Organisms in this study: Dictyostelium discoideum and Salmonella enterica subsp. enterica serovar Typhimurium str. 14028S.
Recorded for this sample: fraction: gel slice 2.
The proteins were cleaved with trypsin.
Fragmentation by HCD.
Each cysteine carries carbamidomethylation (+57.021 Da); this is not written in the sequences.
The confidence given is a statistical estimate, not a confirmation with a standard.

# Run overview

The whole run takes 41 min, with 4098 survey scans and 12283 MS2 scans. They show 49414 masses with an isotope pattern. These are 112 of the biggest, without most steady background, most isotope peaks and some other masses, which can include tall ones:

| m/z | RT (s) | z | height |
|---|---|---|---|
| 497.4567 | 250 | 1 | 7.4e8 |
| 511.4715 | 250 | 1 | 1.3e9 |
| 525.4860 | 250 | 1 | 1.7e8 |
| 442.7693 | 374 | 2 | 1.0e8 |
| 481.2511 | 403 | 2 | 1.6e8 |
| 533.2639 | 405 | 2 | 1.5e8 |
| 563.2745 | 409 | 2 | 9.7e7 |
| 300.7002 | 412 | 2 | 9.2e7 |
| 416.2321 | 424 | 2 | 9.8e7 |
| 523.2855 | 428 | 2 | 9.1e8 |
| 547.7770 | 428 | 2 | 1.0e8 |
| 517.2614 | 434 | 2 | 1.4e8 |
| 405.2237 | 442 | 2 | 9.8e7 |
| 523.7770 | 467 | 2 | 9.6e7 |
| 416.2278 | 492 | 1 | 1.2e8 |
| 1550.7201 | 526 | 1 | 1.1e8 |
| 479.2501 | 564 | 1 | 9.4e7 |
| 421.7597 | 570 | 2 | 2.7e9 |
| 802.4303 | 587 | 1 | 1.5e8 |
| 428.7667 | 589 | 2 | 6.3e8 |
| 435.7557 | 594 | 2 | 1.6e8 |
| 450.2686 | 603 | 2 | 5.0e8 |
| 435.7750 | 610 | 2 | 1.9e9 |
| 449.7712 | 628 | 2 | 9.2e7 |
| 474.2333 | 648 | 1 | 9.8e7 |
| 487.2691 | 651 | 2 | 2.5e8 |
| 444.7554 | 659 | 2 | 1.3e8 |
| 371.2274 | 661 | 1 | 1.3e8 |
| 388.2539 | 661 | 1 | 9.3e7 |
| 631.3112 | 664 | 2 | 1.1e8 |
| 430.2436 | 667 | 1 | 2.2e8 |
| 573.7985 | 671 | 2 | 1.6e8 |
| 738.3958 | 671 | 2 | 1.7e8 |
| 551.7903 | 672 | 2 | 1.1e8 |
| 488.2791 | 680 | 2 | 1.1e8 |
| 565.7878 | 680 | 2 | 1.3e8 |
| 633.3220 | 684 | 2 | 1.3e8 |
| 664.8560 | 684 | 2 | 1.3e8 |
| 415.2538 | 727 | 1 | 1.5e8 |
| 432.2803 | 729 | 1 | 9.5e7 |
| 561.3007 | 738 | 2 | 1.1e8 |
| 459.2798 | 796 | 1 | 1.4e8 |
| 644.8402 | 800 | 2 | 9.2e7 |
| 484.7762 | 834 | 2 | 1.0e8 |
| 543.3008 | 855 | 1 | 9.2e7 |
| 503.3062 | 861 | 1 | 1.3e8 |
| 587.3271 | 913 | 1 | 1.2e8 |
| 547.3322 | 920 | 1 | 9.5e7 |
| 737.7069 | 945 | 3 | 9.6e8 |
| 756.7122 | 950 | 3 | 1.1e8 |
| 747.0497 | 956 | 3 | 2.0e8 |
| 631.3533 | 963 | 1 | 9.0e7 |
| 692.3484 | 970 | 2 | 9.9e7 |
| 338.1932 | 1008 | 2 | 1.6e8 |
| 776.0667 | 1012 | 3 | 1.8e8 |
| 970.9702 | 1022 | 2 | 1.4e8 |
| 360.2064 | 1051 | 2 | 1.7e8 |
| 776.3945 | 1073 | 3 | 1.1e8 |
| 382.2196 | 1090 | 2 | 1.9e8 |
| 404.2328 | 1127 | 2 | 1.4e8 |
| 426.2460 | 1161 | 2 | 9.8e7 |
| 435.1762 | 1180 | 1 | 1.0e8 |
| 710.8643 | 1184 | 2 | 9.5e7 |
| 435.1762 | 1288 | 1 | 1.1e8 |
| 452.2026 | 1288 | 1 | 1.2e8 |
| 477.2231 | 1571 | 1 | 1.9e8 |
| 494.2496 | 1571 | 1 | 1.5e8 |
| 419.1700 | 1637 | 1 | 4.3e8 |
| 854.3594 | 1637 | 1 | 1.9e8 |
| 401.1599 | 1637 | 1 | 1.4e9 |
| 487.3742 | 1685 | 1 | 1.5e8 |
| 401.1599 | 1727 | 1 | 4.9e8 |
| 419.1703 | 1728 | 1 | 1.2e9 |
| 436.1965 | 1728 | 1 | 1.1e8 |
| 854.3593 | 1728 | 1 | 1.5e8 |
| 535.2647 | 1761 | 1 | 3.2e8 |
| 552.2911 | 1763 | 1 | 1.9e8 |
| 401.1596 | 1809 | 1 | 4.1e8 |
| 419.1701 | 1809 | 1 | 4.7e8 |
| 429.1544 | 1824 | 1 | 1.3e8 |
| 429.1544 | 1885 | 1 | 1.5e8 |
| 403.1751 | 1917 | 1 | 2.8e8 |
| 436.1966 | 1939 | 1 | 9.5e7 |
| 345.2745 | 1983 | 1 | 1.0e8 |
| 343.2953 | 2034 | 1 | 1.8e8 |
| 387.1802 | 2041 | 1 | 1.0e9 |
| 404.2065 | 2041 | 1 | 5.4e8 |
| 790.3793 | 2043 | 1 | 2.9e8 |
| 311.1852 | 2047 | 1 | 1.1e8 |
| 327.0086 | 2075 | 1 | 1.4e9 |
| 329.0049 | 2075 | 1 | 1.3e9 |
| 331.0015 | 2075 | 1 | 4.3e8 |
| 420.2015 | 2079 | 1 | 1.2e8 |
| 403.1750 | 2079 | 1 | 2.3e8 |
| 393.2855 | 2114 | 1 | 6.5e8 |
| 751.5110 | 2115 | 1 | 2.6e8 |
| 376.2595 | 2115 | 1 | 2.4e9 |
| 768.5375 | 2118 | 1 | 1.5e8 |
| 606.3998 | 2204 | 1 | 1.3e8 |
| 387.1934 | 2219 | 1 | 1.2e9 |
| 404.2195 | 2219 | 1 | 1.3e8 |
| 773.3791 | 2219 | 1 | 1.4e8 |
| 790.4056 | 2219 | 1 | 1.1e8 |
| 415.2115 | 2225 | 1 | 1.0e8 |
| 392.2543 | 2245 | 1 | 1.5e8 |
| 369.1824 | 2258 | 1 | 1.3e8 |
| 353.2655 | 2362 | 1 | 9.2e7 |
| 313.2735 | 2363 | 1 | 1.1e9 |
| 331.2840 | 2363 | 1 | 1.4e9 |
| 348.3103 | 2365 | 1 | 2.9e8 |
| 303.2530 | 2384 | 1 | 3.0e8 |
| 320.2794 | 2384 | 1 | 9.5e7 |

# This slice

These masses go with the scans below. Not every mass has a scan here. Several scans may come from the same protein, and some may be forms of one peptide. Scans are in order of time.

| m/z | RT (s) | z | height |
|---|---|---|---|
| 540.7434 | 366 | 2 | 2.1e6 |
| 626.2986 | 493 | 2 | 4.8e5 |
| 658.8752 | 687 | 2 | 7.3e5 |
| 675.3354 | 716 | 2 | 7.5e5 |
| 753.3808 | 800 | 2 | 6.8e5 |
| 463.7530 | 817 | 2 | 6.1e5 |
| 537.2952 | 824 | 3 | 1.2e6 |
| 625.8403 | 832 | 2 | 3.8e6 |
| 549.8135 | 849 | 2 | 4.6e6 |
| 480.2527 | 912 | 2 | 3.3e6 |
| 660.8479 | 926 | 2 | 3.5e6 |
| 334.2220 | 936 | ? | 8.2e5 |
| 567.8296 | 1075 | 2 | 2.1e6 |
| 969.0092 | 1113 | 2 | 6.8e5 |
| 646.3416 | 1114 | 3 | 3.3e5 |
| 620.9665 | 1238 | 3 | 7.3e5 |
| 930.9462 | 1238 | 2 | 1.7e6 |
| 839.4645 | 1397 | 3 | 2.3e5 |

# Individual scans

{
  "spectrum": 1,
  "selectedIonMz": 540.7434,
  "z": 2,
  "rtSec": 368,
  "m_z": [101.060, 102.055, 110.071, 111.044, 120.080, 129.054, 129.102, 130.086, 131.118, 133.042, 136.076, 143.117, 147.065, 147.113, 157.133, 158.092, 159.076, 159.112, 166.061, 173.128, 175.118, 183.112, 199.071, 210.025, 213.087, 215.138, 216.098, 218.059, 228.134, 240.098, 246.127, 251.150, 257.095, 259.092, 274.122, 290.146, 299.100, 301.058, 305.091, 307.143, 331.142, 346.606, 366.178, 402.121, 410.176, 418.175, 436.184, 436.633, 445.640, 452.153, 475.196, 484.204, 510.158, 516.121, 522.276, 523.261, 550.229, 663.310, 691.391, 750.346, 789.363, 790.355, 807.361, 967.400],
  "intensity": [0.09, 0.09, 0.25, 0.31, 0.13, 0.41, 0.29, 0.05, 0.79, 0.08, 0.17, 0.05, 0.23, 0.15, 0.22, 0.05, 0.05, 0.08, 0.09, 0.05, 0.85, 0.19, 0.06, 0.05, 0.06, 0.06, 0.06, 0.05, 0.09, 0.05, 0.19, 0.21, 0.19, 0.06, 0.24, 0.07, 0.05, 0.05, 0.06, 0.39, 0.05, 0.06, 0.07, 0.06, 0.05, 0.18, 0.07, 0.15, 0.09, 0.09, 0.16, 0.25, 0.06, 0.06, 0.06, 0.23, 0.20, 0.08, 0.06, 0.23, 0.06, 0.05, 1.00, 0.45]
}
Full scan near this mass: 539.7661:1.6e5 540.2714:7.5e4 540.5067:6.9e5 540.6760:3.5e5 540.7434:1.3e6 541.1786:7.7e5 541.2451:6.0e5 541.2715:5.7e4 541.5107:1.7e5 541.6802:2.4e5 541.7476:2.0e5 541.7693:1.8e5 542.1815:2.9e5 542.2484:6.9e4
Suggested sequence: LCGSLNECK
Match confidence: near certain, 99%
Fragment assignments:
- y1, 147.113
- y2, 307.143
- y3, 436.184
- y4, 550.229
- y5, 663.310
- y6, 750.346
- y7, 807.361
- y8, 967.400
- y8++, 484.204
- b2, 274.122
- b3, 331.142
- b4, 418.175
- y1-H2O, 129.102
- y1-NH3, 130.086
- y7-H2O, 789.363
- y8-H2O++, 475.196
- a2, 246.127
- internal CGS, 305.091
- imm. E, 102.055
- imm. C(cam), 133.042

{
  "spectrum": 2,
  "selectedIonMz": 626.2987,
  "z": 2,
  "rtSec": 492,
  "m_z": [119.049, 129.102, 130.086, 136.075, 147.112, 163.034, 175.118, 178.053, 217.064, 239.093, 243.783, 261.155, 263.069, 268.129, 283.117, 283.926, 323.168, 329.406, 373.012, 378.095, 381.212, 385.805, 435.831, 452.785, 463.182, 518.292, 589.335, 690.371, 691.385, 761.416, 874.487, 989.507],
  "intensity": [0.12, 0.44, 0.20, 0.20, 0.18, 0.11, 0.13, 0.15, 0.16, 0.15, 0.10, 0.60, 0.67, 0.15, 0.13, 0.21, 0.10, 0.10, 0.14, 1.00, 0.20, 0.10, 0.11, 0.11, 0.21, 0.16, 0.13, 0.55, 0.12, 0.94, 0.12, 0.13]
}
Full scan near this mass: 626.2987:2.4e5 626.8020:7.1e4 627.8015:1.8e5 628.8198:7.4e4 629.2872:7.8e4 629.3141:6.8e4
Suggested sequence: M[Oxidation]DDIATASGINK
Match confidence: near certain, 99%
Fragment assignments:
- y1, 147.112
- y2, 261.155
- y5, 518.292
- y6, 589.335
- y7, 690.371
- y8, 761.416
- y8++, 381.212
- y9, 874.487
- y10, 989.507
- b2, 263.069
- b3, 378.095
- y1-H2O, 129.102
- y1-NH3, 130.086

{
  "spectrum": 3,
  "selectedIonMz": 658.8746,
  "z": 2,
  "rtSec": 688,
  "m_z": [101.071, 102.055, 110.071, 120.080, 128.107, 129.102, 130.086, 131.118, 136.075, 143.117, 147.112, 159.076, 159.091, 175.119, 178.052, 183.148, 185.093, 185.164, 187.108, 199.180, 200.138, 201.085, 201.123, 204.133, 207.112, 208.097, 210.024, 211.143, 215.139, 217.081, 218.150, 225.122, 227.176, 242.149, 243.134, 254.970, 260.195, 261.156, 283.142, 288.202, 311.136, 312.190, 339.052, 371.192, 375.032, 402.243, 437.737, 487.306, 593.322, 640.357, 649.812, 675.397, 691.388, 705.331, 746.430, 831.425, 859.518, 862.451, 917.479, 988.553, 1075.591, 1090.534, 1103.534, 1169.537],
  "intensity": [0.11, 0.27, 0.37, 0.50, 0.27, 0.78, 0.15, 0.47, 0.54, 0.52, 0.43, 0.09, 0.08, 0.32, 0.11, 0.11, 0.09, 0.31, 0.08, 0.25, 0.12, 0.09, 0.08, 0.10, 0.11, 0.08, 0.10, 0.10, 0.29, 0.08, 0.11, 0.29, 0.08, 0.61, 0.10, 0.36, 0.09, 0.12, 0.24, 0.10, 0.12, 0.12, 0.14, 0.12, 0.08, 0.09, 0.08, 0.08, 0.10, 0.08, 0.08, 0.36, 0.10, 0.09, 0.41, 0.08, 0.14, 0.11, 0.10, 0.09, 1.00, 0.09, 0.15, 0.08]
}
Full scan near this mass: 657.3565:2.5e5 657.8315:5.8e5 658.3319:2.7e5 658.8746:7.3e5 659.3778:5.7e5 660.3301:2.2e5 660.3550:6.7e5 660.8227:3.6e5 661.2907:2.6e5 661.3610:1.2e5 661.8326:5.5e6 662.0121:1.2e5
Suggested sequence: IQSELATQSVLK
Match confidence: near certain, 99%
Fragment assignments:
- y1, 147.112
- y2, 260.195
- y6, 675.397
- y7, 746.430
- y8, 859.518
- y9, 988.553
- y10, 1075.591
- b2, 242.149
- y1-H2O, 129.102
- y1-NH3, 130.086
- y11-H2O++, 593.322
- b2-NH3, 225.122
- imm. Q, 101.071
- imm. E, 102.055

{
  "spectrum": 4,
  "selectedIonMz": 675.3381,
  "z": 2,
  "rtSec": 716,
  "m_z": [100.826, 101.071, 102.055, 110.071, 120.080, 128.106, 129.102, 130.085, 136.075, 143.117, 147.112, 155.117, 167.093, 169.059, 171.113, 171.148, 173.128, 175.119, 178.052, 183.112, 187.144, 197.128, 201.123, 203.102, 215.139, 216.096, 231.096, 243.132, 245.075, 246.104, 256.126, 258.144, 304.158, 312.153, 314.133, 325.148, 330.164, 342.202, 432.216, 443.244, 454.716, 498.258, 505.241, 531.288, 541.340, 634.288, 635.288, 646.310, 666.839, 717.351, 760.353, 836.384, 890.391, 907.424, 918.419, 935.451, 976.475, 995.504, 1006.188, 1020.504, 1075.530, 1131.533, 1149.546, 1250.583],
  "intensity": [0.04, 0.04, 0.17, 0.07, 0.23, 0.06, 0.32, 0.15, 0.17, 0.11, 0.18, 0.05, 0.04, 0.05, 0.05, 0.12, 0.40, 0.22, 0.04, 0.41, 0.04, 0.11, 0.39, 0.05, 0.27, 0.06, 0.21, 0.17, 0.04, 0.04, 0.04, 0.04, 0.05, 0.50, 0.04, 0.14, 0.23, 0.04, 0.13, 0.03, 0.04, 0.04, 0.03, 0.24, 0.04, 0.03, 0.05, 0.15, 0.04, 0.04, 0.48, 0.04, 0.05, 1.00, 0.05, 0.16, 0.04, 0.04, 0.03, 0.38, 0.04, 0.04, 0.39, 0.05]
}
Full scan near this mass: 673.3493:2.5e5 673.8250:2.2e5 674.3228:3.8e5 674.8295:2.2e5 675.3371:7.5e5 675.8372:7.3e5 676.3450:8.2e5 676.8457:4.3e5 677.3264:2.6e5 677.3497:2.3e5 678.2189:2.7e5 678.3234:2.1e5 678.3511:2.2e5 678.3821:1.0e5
Suggested sequence: VTEIFNDVQER
Match confidence: near certain, 99%
Fragment assignments:
- y1, 175.119
- y2, 304.158
- y3, 432.216
- y4, 531.288
- y5, 646.310
- y6, 760.353
- y7, 907.424
- y8, 1020.504
- y9, 1149.546
- y10, 1250.583
- b2, 201.123
- b3, 330.164
- b4, 443.244
- y7-NH3, 890.391
- y9-H2O, 1131.533
- b2-H2O, 183.112
- b3-H2O, 312.153
- a2, 173.128
- internal TE-CO, 203.102
- internal EI-CO, 215.139
- internal TE, 231.096
- internal EI, 243.132
- imm. Q, 101.071
- imm. E, 102.055
- imm. F, 120.080

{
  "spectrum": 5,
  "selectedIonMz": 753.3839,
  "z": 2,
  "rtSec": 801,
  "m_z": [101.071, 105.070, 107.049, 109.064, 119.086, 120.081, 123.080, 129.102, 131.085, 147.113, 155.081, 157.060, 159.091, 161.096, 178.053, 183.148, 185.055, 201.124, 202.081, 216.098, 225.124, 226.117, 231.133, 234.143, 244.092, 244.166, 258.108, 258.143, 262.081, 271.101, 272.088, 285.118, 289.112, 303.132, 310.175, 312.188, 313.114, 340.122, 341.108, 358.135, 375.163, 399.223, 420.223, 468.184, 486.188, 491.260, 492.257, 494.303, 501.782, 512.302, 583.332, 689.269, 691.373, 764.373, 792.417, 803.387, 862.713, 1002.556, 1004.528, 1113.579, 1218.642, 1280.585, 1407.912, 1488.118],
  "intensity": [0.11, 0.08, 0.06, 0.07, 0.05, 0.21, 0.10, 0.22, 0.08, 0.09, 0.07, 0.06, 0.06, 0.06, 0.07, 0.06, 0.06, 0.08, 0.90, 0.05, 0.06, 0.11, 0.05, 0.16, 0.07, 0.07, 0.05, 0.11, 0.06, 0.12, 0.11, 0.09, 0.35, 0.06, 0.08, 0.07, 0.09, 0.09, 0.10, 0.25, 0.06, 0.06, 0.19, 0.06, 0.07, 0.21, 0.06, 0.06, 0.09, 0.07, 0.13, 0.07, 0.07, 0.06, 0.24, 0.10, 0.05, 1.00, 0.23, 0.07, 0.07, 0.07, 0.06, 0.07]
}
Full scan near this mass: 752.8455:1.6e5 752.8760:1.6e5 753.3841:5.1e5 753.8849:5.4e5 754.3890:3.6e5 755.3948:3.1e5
Suggested sequence: SNSSQPITSLAWSK
Match confidence: near certain, 99%
Fragment assignments:
- y1, 147.113
- y2, 234.143
- y3, 420.223
- y4, 491.260
- y6, 691.373
- y7, 792.417
- y9, 1002.556
- y9++, 501.782
- b2, 202.081
- b3, 289.112
- y1-H2O, 129.102
- y10-NH3, 1113.579
- b2-NH3, 185.055
- b3-H2O, 271.101
- b3-NH3, 272.088
- b4-H2O, 358.135
- b5-H2O, 486.188
- internal SL, 201.124
- internal SQ, 216.098
- internal QP, 226.117
- internal PIT, 312.188
- internal PITS, 399.223
- internal PITSL, 512.302
- imm. Q, 101.071
- imm. W, 159.091

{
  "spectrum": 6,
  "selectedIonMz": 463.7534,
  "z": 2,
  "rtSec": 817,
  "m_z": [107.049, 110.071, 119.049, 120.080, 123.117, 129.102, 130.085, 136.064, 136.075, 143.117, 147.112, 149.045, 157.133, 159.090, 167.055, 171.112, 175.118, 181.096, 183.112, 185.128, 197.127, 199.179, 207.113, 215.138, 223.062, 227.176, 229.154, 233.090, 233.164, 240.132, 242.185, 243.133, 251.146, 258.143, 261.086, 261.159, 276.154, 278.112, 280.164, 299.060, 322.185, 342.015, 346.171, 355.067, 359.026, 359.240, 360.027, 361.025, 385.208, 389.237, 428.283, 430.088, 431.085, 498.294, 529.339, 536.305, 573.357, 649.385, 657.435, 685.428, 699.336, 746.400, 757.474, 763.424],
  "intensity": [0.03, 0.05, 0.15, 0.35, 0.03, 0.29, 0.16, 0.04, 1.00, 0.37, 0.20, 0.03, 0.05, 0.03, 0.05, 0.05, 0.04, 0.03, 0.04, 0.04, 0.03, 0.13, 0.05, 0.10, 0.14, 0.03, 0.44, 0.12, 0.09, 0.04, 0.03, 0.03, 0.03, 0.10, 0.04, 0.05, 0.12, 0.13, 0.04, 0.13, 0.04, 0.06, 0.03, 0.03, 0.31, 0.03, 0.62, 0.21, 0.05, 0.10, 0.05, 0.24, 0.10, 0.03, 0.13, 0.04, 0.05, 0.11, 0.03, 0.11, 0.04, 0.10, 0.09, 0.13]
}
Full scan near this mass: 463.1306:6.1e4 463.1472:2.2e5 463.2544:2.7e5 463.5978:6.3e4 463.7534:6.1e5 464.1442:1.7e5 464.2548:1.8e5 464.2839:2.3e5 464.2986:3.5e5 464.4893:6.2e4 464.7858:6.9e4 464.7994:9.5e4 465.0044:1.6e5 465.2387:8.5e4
Suggested sequence: YNLFLEK
Match confidence: very likely, 95%
Fragment assignments:
- y1, 147.112
- y2, 276.154
- y3, 389.237
- y4, 536.305
- y5, 649.385
- y6, 763.424
- b2, 278.112
- y1-H2O, 129.102
- y1-NH3, 130.085
- y2-H2O, 258.143
- y6-NH3, 746.400
- b2-NH3, 261.086
- imm. F, 120.080
- imm. Y, 136.075

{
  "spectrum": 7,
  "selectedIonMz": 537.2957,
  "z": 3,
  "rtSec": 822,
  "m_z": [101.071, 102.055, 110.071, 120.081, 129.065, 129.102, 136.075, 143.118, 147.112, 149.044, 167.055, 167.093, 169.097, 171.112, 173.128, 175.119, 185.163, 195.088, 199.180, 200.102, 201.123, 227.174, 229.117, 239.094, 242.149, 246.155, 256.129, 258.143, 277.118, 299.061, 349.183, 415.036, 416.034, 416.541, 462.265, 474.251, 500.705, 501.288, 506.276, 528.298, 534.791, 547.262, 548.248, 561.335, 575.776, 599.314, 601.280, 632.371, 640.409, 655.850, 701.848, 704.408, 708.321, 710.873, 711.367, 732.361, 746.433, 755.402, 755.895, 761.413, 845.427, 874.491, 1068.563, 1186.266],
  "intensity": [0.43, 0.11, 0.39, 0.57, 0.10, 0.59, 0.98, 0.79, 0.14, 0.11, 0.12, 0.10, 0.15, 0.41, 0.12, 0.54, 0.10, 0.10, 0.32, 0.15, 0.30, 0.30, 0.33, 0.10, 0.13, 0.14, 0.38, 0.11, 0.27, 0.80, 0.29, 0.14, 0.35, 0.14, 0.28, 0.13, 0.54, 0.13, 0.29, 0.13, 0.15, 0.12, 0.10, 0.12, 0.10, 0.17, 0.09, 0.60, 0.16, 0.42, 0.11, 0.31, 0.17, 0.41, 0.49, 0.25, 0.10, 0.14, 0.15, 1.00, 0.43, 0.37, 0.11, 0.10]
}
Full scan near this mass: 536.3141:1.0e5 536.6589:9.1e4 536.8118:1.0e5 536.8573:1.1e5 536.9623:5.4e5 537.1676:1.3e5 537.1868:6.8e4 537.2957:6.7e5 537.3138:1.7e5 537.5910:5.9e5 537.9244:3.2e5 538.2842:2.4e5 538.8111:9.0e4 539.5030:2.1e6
Suggested sequence: VAQLEGHIEAVISSR selected as M+1
Match confidence: near certain, 99%
Fragment assignments:
- y1, 175.119
- y3, 349.183
- y4, 462.265
- y5, 561.335
- y6, 632.371
- y7, 761.413
- y8, 874.491
- y9++, 506.276
- y10++, 534.791
- y11++, 599.314
- y12++, 655.850
- y14++, 755.402
- b2, 171.112
- y13-H2O++, 710.873
- y13-NH3++, 711.367
- a2, 143.118
- imm. Q, 101.071
- imm. E, 102.055
- imm. H, 110.071

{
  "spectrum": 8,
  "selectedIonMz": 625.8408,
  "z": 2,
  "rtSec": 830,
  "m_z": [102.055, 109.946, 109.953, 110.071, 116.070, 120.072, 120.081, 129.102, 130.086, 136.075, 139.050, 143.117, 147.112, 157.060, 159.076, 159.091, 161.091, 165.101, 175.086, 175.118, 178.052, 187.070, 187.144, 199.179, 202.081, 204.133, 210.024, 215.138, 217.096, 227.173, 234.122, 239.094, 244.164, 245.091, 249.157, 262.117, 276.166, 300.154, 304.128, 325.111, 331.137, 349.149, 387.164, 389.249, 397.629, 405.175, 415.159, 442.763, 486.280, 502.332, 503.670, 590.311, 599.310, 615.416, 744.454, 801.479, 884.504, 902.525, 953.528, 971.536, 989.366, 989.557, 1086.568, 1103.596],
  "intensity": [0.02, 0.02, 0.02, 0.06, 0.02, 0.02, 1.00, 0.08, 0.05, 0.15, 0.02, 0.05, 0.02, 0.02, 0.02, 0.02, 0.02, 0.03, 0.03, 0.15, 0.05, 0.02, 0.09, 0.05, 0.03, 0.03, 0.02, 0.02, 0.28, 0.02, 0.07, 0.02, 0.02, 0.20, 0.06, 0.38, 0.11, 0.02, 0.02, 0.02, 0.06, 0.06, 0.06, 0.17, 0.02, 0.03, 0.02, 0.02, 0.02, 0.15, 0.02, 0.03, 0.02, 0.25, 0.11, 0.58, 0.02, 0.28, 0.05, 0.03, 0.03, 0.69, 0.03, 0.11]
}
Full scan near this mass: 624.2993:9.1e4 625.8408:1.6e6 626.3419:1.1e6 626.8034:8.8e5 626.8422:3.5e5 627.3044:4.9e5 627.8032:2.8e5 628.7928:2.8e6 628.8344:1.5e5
Suggested sequence: FNSTGELLLTR
Match confidence: near certain, 99%
Fragment assignments:
- y1, 175.118
- y2, 276.166
- y3, 389.249
- y4, 502.332
- y5, 615.416
- y6, 744.454
- y7, 801.479
- y8, 902.525
- y9, 989.557
- y10, 1103.596
- b2, 262.117
- b3, 349.149
- y8-H2O++, 442.763
- y9-H2O++, 486.280
- y10-NH3, 1086.568
- b2-NH3, 245.091
- b3-H2O, 331.137
- a2, 234.122
- internal TG, 159.076
- internal GE, 187.070
- internal LT-CO, 187.144
- internal LL-CO, 199.179
- internal NS, 202.081
- internal LT, 215.138
- internal LL, 227.173
- internal GEL, 300.154
- imm. E, 102.055
- imm. F, 120.081

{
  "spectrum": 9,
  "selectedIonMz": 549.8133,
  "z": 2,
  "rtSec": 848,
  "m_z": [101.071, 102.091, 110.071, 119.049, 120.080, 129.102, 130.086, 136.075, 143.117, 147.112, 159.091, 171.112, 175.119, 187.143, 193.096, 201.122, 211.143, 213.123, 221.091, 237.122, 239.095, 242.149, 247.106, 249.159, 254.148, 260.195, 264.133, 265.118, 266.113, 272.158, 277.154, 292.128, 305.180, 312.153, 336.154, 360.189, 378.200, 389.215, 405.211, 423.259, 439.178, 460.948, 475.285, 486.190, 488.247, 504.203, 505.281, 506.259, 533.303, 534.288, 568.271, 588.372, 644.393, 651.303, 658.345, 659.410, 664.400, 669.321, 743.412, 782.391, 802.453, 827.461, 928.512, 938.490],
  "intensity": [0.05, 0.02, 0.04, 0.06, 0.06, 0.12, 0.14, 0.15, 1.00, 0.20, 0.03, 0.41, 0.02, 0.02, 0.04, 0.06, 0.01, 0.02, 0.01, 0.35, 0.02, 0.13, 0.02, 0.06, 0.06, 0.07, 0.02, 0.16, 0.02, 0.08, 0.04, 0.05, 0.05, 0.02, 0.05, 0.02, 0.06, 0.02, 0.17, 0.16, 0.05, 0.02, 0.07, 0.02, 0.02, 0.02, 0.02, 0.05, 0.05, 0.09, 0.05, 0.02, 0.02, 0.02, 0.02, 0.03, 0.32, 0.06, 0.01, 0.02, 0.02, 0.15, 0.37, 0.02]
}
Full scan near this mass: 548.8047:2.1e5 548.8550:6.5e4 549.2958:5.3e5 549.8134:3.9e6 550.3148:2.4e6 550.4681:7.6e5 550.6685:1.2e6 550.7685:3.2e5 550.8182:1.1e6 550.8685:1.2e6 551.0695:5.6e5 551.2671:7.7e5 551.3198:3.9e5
Suggested sequence: AVTYLQYIK
Match confidence: near certain, 99%
Fragment assignments:
- y1, 147.112
- y2, 260.195
- y3, 423.259
- y5, 664.400
- y6, 827.461
- y7, 928.512
- b2, 171.112
- b3, 272.158
- y1-H2O, 129.102
- y1-NH3, 130.086
- y4-H2O, 533.303
- y4-NH3, 534.288
- y8-H2O++, 505.281
- b3-H2O, 254.148
- b6-H2O, 658.345
- a2, 143.117
- internal VT, 201.122
- internal TY-CO, 237.122
- internal LQ, 242.149
- internal TY-H2O, 247.106
- internal YL-CO, 249.159
- internal QY-CO, 264.133
- internal TY, 265.118
- internal YL, 277.154
- internal QY, 292.128
- internal TYL-H2O, 360.189
- internal TYL, 378.200
- internal YLQ, 405.211
- internal TYLQ, 506.259
- internal YLQY, 568.271
- imm. Q, 101.071
- imm. Y, 136.075

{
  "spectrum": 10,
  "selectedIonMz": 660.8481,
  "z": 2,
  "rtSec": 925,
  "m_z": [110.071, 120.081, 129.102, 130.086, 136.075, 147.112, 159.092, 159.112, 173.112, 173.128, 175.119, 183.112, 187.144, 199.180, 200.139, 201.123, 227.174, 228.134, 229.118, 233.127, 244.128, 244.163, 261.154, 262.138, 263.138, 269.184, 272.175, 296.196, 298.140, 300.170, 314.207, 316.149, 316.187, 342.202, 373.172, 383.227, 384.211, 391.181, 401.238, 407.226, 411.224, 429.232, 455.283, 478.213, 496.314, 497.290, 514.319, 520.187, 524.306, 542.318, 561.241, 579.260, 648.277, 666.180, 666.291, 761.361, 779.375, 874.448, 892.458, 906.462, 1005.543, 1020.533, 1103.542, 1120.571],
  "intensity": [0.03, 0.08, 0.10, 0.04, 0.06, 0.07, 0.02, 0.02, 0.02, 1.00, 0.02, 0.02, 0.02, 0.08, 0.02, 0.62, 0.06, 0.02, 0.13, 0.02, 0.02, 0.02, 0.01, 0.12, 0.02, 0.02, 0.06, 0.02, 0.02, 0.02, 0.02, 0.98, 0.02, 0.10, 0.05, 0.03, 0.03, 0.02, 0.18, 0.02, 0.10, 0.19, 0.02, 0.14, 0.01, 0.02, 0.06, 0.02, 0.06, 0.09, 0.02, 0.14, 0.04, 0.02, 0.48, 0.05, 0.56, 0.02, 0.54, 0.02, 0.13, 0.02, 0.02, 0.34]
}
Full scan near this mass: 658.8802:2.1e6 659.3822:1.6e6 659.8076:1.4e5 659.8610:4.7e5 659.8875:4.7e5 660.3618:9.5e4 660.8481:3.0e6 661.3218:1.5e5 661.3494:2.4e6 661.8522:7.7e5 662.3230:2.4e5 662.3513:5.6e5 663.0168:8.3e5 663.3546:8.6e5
Suggested sequence: SLDILLSTSEDK
Match confidence: near certain, 99%
Fragment assignments:
- y1, 147.112
- y2, 262.138
- y3, 391.181
- y4, 478.213
- y5, 579.260
- y6, 666.291
- y7, 779.375
- y8, 892.458
- y9, 1005.543
- y10, 1120.571
- b2, 201.123
- b3, 316.149
- b4, 429.232
- b5, 542.318
- y1-H2O, 129.102
- y1-NH3, 130.086
- y2-H2O, 244.128
- y3-H2O, 373.172
- y6-H2O, 648.277
- y7-H2O, 761.361
- y8-H2O, 874.448
- y10-NH3, 1103.542
- b2-H2O, 183.112
- b3-H2O, 298.140
- b4-H2O, 411.224
- b5-H2O, 524.306
- a2, 173.128
- a4, 401.238
- a5, 514.319
- internal IL-CO, 199.180
- internal IL, 227.174
- internal LD, 229.118
- internal LLS-H2O, 296.196
- internal LLS, 314.207
- internal LDI, 342.202
- internal LDIL, 455.283

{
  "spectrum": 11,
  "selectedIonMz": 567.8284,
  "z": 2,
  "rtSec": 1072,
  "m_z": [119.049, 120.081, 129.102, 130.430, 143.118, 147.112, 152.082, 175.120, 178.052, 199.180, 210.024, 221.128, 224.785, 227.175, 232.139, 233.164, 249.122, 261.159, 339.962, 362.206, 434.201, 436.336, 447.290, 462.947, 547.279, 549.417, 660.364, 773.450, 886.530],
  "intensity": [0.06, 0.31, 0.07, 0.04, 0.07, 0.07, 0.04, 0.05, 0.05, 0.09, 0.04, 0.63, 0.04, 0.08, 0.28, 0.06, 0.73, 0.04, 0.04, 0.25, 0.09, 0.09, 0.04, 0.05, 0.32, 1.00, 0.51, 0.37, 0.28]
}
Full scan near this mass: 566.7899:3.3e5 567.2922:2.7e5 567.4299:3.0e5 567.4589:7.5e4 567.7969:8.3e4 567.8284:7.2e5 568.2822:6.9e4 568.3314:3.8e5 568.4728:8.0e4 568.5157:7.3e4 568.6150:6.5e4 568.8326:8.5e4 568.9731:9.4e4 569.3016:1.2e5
Suggested sequence: TFIILLSDGR
Match confidence: near certain, 99%
Fragment assignments:
- y1, 175.120
- y2, 232.139
- y4, 434.201
- y5, 547.279
- y6, 660.364
- y7, 773.450
- y8, 886.530
- b2, 249.122
- b3, 362.206
- a2, 221.128
- internal II-CO, 199.180
- internal II, 227.175
- internal FI-CO, 233.164
- internal FI, 261.159
- imm. F, 120.081

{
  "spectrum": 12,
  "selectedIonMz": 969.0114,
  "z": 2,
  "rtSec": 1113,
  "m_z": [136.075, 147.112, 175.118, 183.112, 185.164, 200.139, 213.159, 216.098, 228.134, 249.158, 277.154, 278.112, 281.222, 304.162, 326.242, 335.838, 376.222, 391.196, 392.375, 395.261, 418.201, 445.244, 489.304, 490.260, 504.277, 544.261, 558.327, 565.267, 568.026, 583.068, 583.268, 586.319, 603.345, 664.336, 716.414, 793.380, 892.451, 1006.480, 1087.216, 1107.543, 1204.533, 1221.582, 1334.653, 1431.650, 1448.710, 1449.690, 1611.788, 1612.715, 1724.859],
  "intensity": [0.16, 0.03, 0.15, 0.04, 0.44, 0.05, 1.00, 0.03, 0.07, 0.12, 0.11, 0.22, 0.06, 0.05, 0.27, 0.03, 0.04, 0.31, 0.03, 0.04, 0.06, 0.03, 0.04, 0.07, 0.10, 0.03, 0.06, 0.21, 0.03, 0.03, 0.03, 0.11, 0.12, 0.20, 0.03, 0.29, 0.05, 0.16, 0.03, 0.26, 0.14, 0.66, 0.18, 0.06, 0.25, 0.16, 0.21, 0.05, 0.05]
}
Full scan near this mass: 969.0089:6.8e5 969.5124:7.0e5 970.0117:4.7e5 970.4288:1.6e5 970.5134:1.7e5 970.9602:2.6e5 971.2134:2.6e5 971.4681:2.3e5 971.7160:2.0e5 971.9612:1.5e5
Suggested sequence: IVIYNINTNVEVFNER
Match confidence: near certain, 99%
Fragment assignments:
- y1, 175.118
- y2, 304.162
- y3, 418.201
- y4, 565.267
- y5, 664.336
- y6, 793.380
- y7, 892.451
- y8, 1006.480
- y9, 1107.543
- y10, 1221.582
- y11, 1334.653
- y12, 1448.710
- y13, 1611.788
- y14, 1724.859
- b2, 213.159
- b3, 326.242
- b4, 489.304
- b5, 603.345
- b5-NH3, 586.319
- a2, 185.164
- internal NI-CO, 200.139
- internal NT, 216.098
- internal NI, 228.134
- internal IY-CO, 249.158
- internal IY, 277.154
- internal YN, 278.112
- internal VIY, 376.222
- internal IYN, 391.196
- internal VIYN, 490.260
- internal IYNI, 504.277
- imm. Y, 136.075

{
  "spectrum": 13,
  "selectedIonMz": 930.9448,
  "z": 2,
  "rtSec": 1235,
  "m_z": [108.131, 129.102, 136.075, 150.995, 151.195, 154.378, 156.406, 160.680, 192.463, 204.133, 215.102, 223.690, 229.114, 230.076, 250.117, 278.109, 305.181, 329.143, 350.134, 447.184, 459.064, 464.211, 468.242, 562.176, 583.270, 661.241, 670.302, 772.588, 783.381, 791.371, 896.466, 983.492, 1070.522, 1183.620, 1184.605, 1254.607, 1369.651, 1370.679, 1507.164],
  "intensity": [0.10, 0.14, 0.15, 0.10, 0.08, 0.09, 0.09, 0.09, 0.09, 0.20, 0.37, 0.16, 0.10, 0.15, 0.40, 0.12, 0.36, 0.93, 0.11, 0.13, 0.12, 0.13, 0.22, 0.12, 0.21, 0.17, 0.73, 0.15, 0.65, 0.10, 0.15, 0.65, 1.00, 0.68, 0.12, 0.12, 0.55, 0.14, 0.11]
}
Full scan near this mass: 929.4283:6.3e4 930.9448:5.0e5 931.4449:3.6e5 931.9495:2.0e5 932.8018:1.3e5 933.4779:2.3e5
Suggested sequence: VDNYGELSSILSDYTGK
Match confidence: near certain, 99%
Fragment assignments:
- y2, 204.133
- y3, 305.181
- y4, 468.242
- y5, 583.270
- y6, 670.302
- y7, 783.381
- y8, 896.466
- y9, 983.492
- y10, 1070.522
- y11, 1183.620
- b2, 215.102
- b3, 329.143
- y1-H2O, 129.102
- b6-NH3, 661.241
- internal DN, 230.076
- internal NY-CO, 250.117
- internal NY, 278.109
- internal YGE, 350.134
- imm. Y, 136.075

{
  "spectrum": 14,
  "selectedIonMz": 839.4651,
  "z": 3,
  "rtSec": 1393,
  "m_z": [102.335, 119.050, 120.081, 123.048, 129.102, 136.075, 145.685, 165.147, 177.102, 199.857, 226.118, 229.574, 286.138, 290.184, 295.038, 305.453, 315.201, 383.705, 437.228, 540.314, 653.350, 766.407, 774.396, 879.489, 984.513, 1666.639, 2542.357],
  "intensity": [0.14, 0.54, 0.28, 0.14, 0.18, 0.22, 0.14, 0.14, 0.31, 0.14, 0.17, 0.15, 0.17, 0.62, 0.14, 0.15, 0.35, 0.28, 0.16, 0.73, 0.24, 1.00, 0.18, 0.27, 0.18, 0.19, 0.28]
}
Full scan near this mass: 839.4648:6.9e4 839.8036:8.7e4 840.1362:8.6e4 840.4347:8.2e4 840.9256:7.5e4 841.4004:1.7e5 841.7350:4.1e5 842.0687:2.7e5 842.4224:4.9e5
Suggested sequence: LEDGLVFPIPTNIQVIPEPQPAK selected as M+1
Match confidence: toss-up, 60%
Fragment assignments:
- y3, 315.201
- y5, 540.314
- y7, 766.407
- y7++, 383.705
- y8, 879.489
- b7, 774.396
- y1-H2O, 129.102
- internal PQ, 226.118
- internal DGL, 286.138
- imm. F, 120.081

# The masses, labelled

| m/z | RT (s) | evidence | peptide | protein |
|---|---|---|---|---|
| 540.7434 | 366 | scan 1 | LCGSLNECK | NACHT domain-containing protein (Q54CE3) |
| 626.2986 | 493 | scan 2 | M[Oxidation]DDIATASGINK | dlpA |
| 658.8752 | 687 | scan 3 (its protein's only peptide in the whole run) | IQSELATQSVLK | Chromo domain-containing protein (Q54CF8) (rests on one peptide) |
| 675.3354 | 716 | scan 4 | VTEIFNDVQER | Nucleolar 27S pre-rRNA processing Urb2/Npa2 C-terminal domain-containing protein (Q54MK9) |
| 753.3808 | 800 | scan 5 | SNSSQPITSLAWSK | NACHT domain-containing protein (Q54CE3) |
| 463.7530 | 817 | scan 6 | YNLFLEK | DDB_G0279251 |
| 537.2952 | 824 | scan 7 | VAQLEGHIEAVISSR selected as M+1 | NACHT domain-containing protein (Q54CE3) |
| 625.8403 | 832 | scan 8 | FNSTGELLLTR | NACHT domain-containing protein (Q54CE3) |
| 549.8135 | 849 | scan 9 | AVTYLQYIK | NACHT domain-containing protein (Q54CE3) |
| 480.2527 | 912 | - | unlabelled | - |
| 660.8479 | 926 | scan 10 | SLDILLSTSEDK | NACHT domain-containing protein (Q54CE3) |
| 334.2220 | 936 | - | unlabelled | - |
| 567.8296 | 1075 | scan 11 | TFIILLSDGR | NACHT domain-containing protein (Q54CE3) |
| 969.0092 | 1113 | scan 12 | IVIYNINTNVEVFNER | NACHT domain-containing protein (Q54CE3) |
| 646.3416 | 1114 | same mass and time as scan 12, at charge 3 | IVIYNINTNVEVFNER | NACHT domain-containing protein (Q54CE3) |
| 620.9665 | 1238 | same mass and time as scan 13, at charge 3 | VDNYGELSSILSDYTGK | NACHT domain-containing protein (Q54CE3) |
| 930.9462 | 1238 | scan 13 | VDNYGELSSILSDYTGK | NACHT domain-containing protein (Q54CE3) |
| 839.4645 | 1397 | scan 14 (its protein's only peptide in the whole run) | LEDGLVFPIPTNIQVIPEPQPAK selected as M+1 (uncertain) | rab7A, if the peptide is right (rests on one peptide) |

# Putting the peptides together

- Scans 1, 5, 7, 8, 9, 10, 11, 12 and 13: 9 peptides of NACHT domain-containing protein (DDB_G0293032, Q54CE3). These scans cover residues 1141-1155, 1237-1257, 1292-1301, 1378-1413, 1436-1449 and 1532-1548 of its 1565 residues.